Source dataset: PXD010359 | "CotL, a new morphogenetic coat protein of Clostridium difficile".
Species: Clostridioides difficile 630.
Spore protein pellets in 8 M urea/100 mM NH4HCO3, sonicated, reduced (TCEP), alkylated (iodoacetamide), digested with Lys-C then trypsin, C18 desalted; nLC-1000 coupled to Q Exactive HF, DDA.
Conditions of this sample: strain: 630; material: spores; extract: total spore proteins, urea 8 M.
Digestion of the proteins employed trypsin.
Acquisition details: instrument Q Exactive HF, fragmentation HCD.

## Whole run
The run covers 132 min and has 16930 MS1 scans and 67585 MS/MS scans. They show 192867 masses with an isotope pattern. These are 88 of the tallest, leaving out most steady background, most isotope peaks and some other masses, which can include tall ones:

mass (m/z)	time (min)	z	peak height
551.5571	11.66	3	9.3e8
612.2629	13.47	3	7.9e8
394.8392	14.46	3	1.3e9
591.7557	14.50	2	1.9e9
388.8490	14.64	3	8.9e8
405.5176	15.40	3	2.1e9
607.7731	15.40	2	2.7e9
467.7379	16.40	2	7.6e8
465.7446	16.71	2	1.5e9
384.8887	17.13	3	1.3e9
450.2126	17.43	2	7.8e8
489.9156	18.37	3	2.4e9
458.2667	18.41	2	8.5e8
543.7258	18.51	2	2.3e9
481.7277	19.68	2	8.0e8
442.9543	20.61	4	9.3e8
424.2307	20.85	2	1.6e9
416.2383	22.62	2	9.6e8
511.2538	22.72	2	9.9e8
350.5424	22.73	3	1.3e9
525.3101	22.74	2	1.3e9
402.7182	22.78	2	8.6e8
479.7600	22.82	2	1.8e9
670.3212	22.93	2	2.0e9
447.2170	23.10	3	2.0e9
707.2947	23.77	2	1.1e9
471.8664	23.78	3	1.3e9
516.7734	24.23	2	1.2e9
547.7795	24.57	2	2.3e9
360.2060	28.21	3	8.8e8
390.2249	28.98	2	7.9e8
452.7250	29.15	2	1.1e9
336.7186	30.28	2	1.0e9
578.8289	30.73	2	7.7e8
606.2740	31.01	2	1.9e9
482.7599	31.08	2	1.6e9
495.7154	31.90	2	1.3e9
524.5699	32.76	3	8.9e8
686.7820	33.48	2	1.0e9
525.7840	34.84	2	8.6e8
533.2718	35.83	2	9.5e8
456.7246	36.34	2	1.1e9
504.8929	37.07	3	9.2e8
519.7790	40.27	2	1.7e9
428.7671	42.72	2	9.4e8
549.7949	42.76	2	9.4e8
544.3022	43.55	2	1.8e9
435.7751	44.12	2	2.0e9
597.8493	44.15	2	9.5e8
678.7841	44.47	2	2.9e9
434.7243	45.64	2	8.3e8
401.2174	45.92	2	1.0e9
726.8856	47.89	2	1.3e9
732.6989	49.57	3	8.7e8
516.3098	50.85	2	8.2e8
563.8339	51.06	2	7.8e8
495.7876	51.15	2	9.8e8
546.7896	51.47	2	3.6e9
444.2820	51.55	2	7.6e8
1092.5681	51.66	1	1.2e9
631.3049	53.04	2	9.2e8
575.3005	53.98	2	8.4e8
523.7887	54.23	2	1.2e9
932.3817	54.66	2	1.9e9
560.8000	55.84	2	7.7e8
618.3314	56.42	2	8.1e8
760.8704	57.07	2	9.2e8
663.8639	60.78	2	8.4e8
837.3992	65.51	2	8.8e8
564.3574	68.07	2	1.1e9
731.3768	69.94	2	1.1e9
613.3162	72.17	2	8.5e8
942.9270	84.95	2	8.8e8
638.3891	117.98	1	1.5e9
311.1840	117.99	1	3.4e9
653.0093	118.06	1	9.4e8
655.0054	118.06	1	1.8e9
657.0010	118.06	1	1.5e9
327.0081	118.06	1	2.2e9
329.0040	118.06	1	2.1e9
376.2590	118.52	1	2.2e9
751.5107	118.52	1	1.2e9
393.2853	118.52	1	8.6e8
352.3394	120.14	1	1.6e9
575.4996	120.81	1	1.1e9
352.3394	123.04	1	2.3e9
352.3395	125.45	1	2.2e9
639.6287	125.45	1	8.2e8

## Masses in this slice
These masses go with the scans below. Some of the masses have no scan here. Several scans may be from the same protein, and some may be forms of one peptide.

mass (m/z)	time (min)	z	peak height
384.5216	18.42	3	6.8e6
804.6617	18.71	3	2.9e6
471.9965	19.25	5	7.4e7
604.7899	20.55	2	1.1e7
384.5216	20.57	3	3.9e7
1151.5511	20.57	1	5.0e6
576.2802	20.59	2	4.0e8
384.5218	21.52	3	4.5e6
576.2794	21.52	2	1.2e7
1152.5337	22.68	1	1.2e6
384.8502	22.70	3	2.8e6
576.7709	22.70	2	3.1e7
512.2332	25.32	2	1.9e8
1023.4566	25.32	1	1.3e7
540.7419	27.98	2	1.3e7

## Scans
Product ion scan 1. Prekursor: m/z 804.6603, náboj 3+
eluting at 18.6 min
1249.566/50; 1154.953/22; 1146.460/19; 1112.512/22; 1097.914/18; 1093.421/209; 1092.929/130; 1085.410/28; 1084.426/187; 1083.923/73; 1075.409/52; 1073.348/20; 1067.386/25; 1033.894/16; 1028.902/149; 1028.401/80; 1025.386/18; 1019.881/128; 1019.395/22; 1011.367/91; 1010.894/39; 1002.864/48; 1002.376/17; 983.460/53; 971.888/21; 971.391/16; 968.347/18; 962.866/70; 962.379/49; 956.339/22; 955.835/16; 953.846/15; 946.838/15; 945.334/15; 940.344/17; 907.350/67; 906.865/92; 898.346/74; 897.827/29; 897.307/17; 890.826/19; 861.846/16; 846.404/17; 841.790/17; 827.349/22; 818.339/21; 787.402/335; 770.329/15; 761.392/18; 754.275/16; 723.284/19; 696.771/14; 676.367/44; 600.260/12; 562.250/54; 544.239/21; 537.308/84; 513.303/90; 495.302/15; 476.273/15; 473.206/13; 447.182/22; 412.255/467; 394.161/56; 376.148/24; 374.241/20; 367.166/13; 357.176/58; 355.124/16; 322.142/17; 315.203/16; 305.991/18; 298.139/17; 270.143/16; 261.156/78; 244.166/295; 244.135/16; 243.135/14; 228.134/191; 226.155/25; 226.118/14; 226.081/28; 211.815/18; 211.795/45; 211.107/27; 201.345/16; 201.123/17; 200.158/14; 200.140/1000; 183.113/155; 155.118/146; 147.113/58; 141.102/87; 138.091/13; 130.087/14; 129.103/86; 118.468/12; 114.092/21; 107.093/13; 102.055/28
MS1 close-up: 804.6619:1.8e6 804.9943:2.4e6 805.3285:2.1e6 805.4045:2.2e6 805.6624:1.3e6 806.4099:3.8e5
Candidate: NIENEC(cam)NC(cam)EHEHH(cam)DYLNK
Confidence: 60%
Alternative assignments: NIENEC(cam)NC(cam)EHEH(cam)HDYLNK, probability 5%; NIENEC(cam)NC(cam)EHEHHD(cam)YLNK, probability 5%
Source protein: Peroxiredoxin (cotE, Q18BV5), if the peptide is right
Annotated peaks, taking the likeliest candidate: 200.140 (a2); 228.134 (b2); 1084.426 (y16-NH3++); 1028.902 (y15++ 13C); 1092.929 (y16++); 1019.881 (b15++); 906.865 (y13++); 1011.367 (b15-NH3++); 129.103 (y1-H2O); 537.308 (y4); 1028.401 (y15++); 261.156 (y2); 898.346 (y13-NH3++); 1083.923 (y16-H2O++); 962.866 (y14-NH3++); 147.113 (y1); 357.176 (b3); 983.460 (y7); 1249.566 (y9); 962.379 (y14-H2O++); 102.055 (immonium E); 211.107 (b2-NH3); 1112.512 (y8); 1019.395 (y15-H2O++); 971.888 (y14++ 13C); 818.339 (y12-NH3++); 374.241 (y3); 846.404 (y6); 971.391 (y14++); 130.087 (y1-NH3); 243.135 (int IE); 600.260 (b5)

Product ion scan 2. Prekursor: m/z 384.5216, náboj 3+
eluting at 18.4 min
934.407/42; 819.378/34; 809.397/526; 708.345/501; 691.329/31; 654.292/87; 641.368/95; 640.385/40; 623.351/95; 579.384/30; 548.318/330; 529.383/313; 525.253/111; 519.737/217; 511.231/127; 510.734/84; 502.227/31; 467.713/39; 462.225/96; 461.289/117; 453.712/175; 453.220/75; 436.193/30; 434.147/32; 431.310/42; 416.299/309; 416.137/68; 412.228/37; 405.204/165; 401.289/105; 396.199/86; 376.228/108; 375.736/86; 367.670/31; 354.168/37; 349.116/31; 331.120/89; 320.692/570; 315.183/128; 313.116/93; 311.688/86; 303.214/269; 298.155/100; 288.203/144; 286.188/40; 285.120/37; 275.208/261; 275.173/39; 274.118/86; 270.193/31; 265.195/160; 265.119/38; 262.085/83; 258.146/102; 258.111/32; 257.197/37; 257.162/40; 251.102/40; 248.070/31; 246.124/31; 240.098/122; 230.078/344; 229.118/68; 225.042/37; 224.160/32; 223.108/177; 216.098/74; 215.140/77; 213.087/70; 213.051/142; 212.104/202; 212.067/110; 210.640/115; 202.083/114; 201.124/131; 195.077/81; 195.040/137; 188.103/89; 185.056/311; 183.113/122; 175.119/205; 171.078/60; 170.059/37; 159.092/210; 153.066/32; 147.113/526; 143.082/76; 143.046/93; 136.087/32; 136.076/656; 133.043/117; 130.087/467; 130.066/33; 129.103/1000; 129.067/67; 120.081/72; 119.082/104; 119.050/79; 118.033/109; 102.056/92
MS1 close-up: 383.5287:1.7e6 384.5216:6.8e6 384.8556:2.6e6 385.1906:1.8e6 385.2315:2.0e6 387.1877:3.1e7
Candidate: IDNTC(cam)SWKK
Confidence: 99%
Alternative assignments: none found
Source protein: Peroxiredoxin (cotE, Q18BV5)
Annotated peaks: 129.103 (y1-H2O); 809.397 (y6); 147.113 (y1); 708.345 (y5); 130.087 (y1-NH3); 548.318 (y4); 275.208 (y2); 519.737 (y8++); 159.092 (immonium W); 453.712 (y7-NH3++); 405.204 (y6++); 201.124 (a2); 511.231 (y8-NH3++); 461.289 (y3); 133.043 (immonium C(cam)); 462.225 (y7++); 396.199 (y6-H2O++); 510.734 (y8-H2O++); 453.220 (y7-H2O++); 229.118 (b2); 416.137 (int C(cam)SW-H2O); 257.197 (y2-H2O); 434.147 (int C(cam)SW); 349.116 (int TC(cam)S); 691.329 (y5-NH3)

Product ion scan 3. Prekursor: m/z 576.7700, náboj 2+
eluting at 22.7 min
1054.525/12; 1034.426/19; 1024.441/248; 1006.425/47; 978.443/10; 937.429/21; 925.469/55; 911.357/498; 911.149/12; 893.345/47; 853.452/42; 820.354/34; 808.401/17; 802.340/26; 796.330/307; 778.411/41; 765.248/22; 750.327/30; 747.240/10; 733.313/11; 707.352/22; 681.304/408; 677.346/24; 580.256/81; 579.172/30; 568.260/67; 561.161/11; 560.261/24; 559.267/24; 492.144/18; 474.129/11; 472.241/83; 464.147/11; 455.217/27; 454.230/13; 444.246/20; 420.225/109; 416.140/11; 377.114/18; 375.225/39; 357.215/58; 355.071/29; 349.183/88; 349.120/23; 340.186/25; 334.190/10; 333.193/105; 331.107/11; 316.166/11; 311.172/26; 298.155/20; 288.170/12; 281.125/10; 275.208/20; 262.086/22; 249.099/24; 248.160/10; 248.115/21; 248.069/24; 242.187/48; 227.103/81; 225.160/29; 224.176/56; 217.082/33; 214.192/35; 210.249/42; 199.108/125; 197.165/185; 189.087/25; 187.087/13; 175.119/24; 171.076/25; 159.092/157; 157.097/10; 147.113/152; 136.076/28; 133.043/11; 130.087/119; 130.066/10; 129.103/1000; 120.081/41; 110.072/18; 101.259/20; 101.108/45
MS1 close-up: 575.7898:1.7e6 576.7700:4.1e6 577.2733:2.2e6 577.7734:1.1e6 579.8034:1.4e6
Candidate: KIDN(deam)TC(cam)SWK
Confidence: 99%
Alternative assignments: none found
Source protein: Peroxiredoxin (cotE, Q18BV5)
Annotated peaks: 129.103 (y1-H2O); 911.357 (y7); 681.304 (y5); 796.330 (y6); 1024.441 (y8); 159.092 (immonium W); 147.113 (y1); 130.087 (y1-NH3); 420.225 (y3); 333.193 (y2); 472.241 (b4); 580.256 (y4); 568.260 (precursor-NH3++); 357.215 (b3); 224.176 (b2-H2O); 242.187 (b2); 1006.425 (b8); 893.345 (y7-H2O); 101.108 (a1); 214.192 (a2); 820.354 (b7); 217.082 (int N(deam)T); 225.160 (b2-NH3); 455.217 (b4-NH3); 802.340 (b7-H2O); 340.186 (b3-NH3); 189.087 (int N(deam)T-CO); 248.069 (int C(cam)S); 349.120 (int TC(cam)S); 262.086 (int TC(cam)); 444.246 (a4); 377.114 (int N(deam)TC(cam)); 454.230 (b4-H2O); 316.166 (y2-NH3); 464.147 (int N(deam)TC(cam)S); 733.313 (b6); 133.043 (immonium C(cam)); 331.107 (int TC(cam)S-H2O); 978.443 (a8)

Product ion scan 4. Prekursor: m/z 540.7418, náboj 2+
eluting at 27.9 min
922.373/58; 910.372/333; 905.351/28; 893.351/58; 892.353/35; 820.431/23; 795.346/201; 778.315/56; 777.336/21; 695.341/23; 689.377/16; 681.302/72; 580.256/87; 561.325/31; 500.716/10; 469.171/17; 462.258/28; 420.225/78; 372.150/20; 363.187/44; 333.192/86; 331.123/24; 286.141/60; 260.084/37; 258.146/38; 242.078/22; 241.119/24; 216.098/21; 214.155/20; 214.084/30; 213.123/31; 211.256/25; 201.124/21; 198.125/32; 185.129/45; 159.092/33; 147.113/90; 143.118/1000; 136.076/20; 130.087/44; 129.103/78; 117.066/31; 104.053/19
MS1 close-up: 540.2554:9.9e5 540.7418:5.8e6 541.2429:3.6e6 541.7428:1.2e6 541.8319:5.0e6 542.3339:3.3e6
Relative to scan 3, the neutral mass is about 72.06 Da lighter. Shared peaks include scan 3's y1, y2, y3, y4 and y5.
Candidate: (cam)-IDNTC(cam)SWK
Confidence: 75%
Alternative assignments: none found
Source protein: Peroxiredoxin (cotE, Q18BV5), if the peptide is right
Annotated peaks: 143.118 (a1); 910.372 (y7); 795.346 (y6); 147.113 (y1); 580.256 (y4); 333.192 (y2); 420.225 (y3); 129.103 (y1-H2O); 681.302 (y5); 286.141 (b2); 893.351 (y7-NH3); 778.315 (y6-NH3); 130.087 (y1-NH3); 258.146 (a2); 159.092 (immonium W); 331.123 (int DNT); 216.098 (int NT); 777.336 (y6-H2O)

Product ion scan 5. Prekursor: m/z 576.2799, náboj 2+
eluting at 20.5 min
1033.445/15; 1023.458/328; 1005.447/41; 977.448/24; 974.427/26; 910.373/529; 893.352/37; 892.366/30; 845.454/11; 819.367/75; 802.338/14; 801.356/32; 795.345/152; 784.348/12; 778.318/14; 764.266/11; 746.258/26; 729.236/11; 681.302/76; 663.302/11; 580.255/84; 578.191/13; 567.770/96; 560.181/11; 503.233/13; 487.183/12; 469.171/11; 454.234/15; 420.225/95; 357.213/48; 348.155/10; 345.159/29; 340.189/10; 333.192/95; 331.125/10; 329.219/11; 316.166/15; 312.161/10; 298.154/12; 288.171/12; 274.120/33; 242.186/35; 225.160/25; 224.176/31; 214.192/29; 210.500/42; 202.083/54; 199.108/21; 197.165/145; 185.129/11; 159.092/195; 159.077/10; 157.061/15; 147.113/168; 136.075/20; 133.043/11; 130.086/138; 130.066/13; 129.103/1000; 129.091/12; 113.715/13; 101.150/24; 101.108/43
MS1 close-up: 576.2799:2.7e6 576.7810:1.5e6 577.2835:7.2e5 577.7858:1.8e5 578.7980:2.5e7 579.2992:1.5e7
Against scan 3, the neutral mass is about 0.98 Da lighter. The peaks in common include scan 3's b2, b3, y1, y2, y3, y4 and y5. Moved by the same mass: that scan's b7 to 819.367, b8 to 1005.447, y6 to 795.345, y7 to 910.373, y8 to 1023.458.
Candidate: KIDNTC(cam)SWK
Confidence: 99%
Alternative assignments: none found
Source protein: Peroxiredoxin (cotE, Q18BV5)
Annotated peaks: 129.103 (y1-H2O); 910.373 (y7); 1023.458 (y8); 159.092 (immonium W); 147.113 (y1); 795.345 (y6); 130.086 (y1-NH3); 567.770 (precursor-NH3++); 333.192 (y2); 420.225 (y3); 580.255 (y4); 681.302 (y5); 819.367 (b7); 357.213 (b3); 101.108 (a1); 1005.447 (b8); 893.352 (y7-NH3); 242.186 (b2); 274.120 (int SW); 801.356 (b7-H2O); 224.176 (b2-H2O); 892.366 (y7-H2O); 214.192 (a2); 225.160 (b2-NH3); 977.448 (a8); 316.166 (y2-NH3); 454.234 (b4-NH3); 802.338 (b7-NH3); 778.318 (y6-NH3); 329.219 (a3); 133.043 (immonium C(cam)); 331.125 (int DNT); 340.189 (b3-NH3)

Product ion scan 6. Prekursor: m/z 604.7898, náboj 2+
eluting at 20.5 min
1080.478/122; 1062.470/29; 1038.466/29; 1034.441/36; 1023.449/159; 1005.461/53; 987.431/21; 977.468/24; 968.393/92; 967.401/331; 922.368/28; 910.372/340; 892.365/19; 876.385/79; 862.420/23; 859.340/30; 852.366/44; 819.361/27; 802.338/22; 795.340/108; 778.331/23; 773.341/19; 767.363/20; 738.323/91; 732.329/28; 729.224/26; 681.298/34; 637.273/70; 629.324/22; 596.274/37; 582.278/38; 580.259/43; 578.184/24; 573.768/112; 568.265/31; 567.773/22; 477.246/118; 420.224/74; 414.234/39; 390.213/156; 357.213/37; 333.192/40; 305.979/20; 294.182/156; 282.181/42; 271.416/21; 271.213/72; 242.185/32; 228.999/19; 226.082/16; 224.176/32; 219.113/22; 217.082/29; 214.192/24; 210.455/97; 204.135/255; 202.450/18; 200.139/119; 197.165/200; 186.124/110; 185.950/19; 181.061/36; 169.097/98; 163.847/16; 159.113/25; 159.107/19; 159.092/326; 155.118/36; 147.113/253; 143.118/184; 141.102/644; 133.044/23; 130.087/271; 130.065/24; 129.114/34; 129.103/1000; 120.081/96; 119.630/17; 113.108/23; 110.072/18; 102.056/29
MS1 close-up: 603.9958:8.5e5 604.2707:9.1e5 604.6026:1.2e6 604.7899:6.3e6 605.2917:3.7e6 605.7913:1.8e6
Candidate: (cam)-KIDNTC(cam)SWK
Confidence: 40%
Alternative assignments: K(cam)IDNTC(cam)SWK, probability 30%; KIDNTC(cam)SWK(cam), probability 5%
Source protein: Peroxiredoxin (cotE, Q18BV5), if the peptide is right
Annotated peaks, taking the likeliest candidate: 129.103 (y1-H2O); 910.372 (y7); 159.092 (immonium W); 130.087 (y1-NH3); 147.113 (y1); 1023.449 (y8); 186.124 (b1); 795.340 (y6); 876.385 (b7); 420.224 (y3); 271.213 (a2); 580.259 (y4); 282.181 (b2-NH3); 333.192 (y2); 414.234 (b3); 596.274 (precursor-NH3++); 681.298 (y5); 1062.470 (b8); 133.044 (immonium C(cam)); 629.324 (b5); 892.365 (y7-H2O)

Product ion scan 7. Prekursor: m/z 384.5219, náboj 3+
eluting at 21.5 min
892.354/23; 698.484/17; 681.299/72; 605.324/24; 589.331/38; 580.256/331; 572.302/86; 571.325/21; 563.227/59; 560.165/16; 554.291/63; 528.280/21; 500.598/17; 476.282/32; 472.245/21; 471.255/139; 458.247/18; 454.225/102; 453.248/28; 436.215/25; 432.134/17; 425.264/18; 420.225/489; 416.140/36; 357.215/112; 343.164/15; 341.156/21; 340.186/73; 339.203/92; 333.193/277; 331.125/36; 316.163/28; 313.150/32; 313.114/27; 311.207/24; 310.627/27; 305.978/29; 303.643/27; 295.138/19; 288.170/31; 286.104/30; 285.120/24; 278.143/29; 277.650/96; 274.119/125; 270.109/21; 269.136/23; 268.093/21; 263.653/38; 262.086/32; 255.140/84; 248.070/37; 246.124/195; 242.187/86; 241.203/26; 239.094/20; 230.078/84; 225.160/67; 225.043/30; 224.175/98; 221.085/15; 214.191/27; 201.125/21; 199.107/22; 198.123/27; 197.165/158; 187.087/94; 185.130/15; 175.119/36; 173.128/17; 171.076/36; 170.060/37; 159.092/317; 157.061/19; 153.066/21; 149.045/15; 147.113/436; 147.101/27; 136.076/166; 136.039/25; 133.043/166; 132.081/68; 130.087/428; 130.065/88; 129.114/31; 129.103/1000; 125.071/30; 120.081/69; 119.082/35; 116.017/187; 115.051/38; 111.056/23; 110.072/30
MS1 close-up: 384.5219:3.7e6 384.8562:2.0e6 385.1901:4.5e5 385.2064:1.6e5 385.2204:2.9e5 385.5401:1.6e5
The same neutral mass as scan 5, at another charge. The peaks in common include scan 5's b2, b3, y1, y2, y3, y4 and y5.
Candidate: KIDNTC(cam)SWK
Confidence: 99%
Alternative assignments: none found
Source protein: Peroxiredoxin (cotE, Q18BV5)
Annotated peaks: 129.103 (y1-H2O); 420.225 (y3); 147.113 (y1); 130.087 (y1-NH3); 580.256 (y4); 159.092 (immonium W); 333.193 (y2); 246.124 (int SW-CO); 133.043 (immonium C(cam)); 471.255 (b4); 274.119 (int SW); 357.215 (b3); 454.225 (b4-NH3); 224.175 (b2-H2O); 277.650 (b5-H2O++); 339.203 (b3-H2O); 242.187 (b2); 572.302 (b5); 230.078 (int DN); 340.186 (b3-NH3); 681.299 (y5); 225.160 (b2-NH3); 554.291 (b5-H2O); 563.227 (y4-NH3); 248.070 (int C(cam)S); 331.125 (int DNT); 262.086 (int TC(cam)); 278.143 (b5-NH3++); 316.163 (y2-NH3); 453.248 (b4-H2O); 214.191 (a2); 313.114 (int DNT-H2O); 341.156 (y5++); 343.164 (int IDN)

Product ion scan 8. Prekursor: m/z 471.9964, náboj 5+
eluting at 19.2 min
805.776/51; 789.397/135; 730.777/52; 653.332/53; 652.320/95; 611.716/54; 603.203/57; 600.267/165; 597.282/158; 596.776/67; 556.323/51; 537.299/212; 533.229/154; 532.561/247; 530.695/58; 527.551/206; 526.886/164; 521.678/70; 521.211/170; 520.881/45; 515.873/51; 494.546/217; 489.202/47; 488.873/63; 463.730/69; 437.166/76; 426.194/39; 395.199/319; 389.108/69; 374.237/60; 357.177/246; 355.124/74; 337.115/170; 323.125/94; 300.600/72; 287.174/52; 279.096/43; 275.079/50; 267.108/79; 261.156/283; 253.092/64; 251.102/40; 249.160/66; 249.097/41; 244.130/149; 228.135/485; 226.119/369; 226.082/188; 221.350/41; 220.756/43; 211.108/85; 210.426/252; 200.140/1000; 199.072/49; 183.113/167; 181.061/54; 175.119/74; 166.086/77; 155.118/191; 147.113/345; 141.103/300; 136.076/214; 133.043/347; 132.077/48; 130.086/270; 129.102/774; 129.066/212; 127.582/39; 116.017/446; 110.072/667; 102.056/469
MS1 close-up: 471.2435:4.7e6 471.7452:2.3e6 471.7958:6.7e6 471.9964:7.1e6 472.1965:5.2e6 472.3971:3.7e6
Candidate: NIENEC(cam)NC(cam)EHEHHDYLNK as its M+1 isotope
Confidence: 98%
Alternative assignments: none found
Source protein: Peroxiredoxin (cotE, Q18BV5)
Annotated peaks: 200.140 (a2); 129.102 (y1-H2O); 110.072 (immonium H); 228.135 (b2); 102.056 (immonium E); 133.043 (immonium C(cam)); 147.113 (y1); 395.199 (y6++); 261.156 (y2); 130.086 (y1-NH3); 532.561 (y12+++); 357.177 (b3); 494.546 (y11+++); 136.076 (immonium Y); 537.299 (y4); 600.267 (b5); 597.282 (y9++ 13C); 244.130 (y2-NH3); 789.397 (y6); 652.320 (y5); 211.108 (b2-NH3); 267.108 (int EH); 463.730 (y7++); 596.776 (y9++); 253.092 (int HD); 374.237 (y3); 275.079 (int C(cam)N); 279.096 (int DY); 249.097 (int EH-H2O); 251.102 (int DY-CO)

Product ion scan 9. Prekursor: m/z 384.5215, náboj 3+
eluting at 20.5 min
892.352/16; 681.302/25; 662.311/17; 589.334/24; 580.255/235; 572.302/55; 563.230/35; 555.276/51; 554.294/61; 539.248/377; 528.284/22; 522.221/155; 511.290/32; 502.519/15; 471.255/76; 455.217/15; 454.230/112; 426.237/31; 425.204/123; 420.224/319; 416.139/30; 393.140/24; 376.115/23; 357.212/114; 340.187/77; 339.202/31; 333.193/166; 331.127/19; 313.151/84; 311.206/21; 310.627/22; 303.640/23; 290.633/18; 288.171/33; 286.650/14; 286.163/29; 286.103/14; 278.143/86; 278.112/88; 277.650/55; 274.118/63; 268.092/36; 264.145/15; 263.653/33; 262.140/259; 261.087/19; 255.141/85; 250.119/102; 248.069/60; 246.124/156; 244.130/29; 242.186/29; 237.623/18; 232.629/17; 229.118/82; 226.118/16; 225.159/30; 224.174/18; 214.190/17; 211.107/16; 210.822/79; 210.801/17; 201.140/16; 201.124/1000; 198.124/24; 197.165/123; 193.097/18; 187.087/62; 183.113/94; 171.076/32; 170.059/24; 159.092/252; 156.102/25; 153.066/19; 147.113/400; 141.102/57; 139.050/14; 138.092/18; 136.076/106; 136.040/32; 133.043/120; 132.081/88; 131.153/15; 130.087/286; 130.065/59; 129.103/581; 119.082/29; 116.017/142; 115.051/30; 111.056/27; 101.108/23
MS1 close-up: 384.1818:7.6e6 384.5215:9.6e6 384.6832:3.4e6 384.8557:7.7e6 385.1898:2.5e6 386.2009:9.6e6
Same precursor as scan 7. Recurring here: that scan's b3, b4, b5, y1, y2, y3, y4 and y5.
Candidate: KIDNTC(cam)SWK
Confidence: 99%
Alternative assignments: none found
Source protein: Peroxiredoxin (cotE, Q18BV5)
Annotated peaks: 129.103 (y1-H2O); 147.113 (y1); 420.224 (y3); 130.087 (y1-NH3); 159.092 (immonium W); 580.255 (y4); 333.193 (y2); 133.043 (immonium C(cam)); 357.212 (b3); 454.230 (b4-NH3); 278.143 (b5-NH3++); 340.187 (b3-NH3); 471.255 (b4); 554.294 (b5-H2O); 572.302 (b5); 277.650 (b5-H2O++); 555.276 (b5-NH3); 563.230 (y4-NH3); 339.202 (b3-H2O); 225.159 (b2-NH3); 242.186 (b2); 681.302 (y5); 101.108 (a1); 331.127 (int DNT); 290.633 (y4++); 224.174 (b2-H2O); 214.190 (a2); 892.352 (y7-H2O)

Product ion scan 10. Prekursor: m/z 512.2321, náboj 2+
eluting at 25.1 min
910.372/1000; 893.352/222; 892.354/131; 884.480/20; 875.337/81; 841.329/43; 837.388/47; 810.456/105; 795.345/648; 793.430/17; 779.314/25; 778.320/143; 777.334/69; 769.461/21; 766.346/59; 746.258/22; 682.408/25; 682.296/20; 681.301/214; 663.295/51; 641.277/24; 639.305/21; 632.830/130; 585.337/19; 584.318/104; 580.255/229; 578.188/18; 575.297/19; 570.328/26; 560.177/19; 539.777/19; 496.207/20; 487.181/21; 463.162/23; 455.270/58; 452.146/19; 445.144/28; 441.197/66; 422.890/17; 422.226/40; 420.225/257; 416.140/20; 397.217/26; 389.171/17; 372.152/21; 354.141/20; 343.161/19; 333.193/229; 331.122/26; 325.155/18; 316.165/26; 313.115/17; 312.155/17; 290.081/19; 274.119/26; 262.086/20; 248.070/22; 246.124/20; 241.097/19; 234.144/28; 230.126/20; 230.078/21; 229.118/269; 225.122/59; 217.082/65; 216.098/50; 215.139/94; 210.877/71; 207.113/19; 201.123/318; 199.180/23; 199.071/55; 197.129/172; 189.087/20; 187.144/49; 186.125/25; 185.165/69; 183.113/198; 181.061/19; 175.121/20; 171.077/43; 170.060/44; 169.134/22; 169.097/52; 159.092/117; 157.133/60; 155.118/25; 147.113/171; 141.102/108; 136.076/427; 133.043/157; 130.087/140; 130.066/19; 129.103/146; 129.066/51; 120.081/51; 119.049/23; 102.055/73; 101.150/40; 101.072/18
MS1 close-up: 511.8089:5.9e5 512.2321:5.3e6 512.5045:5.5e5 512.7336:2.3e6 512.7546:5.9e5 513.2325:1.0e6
Relative to scan 9, this peptide measures about 128.09 Da lighter. Shared peaks include scan 9's y1, y2, y3, y4 and y5. Shifted by that mass: scan 9's b3 to 229.118 (b2 here), b4 to 343.161 (b3 here).
Candidate: IDNTC(cam)SWK
Confidence: 99%
Alternative assignments: none found
Source protein: Peroxiredoxin (cotE, Q18BV5)
Annotated peaks: 910.372 (y7); 795.345 (y6); 201.123 (a2); 229.118 (b2); 420.225 (y3); 333.193 (y2); 580.255 (y4); 893.352 (y7-NH3); 681.301 (y5); 147.113 (y1); 133.043 (immonium C(cam)); 129.103 (y1-H2O); 778.320 (y6-NH3); 130.087 (y1-NH3); 892.354 (y7-H2O); 159.092 (immonium W); 777.334 (y6-H2O); 663.295 (y5-H2O); 216.098 (int NT); 331.122 (int DNT); 274.119 (int SW); 316.165 (y2-NH3); 463.162 (int NTC(cam)S); 248.070 (int C(cam)S); 230.078 (int DN); 262.086 (int TC(cam)); 246.124 (int SW-CO); 343.161 (b3); 313.115 (int DNT-H2O); 389.171 (y6-H2O++)

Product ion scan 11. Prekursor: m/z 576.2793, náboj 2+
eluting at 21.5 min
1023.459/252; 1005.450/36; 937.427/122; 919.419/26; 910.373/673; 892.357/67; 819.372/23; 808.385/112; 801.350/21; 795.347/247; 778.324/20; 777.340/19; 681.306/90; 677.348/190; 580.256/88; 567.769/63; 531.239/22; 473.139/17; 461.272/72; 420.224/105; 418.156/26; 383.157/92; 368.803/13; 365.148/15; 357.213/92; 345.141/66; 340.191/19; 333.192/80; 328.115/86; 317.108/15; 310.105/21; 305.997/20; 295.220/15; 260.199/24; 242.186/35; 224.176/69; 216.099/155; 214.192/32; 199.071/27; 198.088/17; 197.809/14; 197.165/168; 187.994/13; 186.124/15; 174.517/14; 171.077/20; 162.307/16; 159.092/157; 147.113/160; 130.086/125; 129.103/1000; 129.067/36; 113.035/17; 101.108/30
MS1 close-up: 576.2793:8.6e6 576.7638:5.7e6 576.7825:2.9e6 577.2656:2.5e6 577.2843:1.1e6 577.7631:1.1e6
Same neutral mass as scan 7, in a different charge state and at about the same time. Shared peaks include scan 7's b2, b3, y1, y2, y3, y4 and y5.
Candidate: KIDNTC(cam)SWK
Confidence: 99%
Alternative assignments: none found
Source protein: Peroxiredoxin (cotE, Q18BV5)
Annotated peaks: 129.103 (y1-H2O); 910.373 (y7); 1023.459 (y8); 795.347 (y6); 147.113 (y1); 159.092 (immonium W); 130.086 (y1-NH3); 420.224 (y3); 357.213 (b3); 681.306 (y5); 580.256 (y4); 333.192 (y2); 224.176 (b2-H2O); 892.357 (y7-H2O); 567.769 (precursor-NH3++); 1005.450 (b8); 242.186 (b2); 214.192 (a2); 101.108 (a1); 819.372 (b7); 801.350 (b7-H2O); 778.324 (y6-NH3); 777.340 (y6-H2O); 340.191 (b3-NH3)
Probably co-isolated: TNEMTDSNIK/2 at m/z 576.76, with 216.099 (b2); 260.199 (y2); 345.141 (b3); 461.272 (y4); 677.348 (y6); 808.385 (y7); 937.427 (y8)

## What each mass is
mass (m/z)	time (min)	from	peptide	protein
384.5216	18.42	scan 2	IDNTC(cam)SWKK	cotE
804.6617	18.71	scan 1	NIENEC(cam)NC(cam)EHEHH(cam)DYLNK (uncertain)	cotE, if the peptide is right
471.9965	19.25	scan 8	NIENEC(cam)NC(cam)EHEHHDYLNK as its M+1 isotope	cotE
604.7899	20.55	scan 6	(cam)-KIDNTC(cam)SWK (only a guess)	cotE, if the peptide is right
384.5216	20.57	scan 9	KIDNTC(cam)SWK	cotE
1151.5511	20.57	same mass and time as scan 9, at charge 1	KIDNTC(cam)SWK	cotE
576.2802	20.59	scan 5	KIDNTC(cam)SWK	cotE
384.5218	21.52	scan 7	KIDNTC(cam)SWK	cotE
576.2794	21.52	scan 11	KIDNTC(cam)SWK	cotE
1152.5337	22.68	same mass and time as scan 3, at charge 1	KIDN(deam)TC(cam)SWK	cotE
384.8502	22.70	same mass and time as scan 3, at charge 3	KIDN(deam)TC(cam)SWK	cotE
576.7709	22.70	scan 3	KIDN(deam)TC(cam)SWK	cotE
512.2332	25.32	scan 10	IDNTC(cam)SWK	cotE
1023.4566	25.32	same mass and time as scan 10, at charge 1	IDNTC(cam)SWK	cotE
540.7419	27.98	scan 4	(cam)-IDNTC(cam)SWK (uncertain)	cotE, if the peptide is right

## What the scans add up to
- Scans 2, 3, 5, 7, 8, 9, 10 and 11: 4 peptides of Peroxiredoxin (cotE, Q18BV5). These scans cover residues 225-234 and 239-256 of its 712 residues. Scans 1, 4 and 6 may belong here too.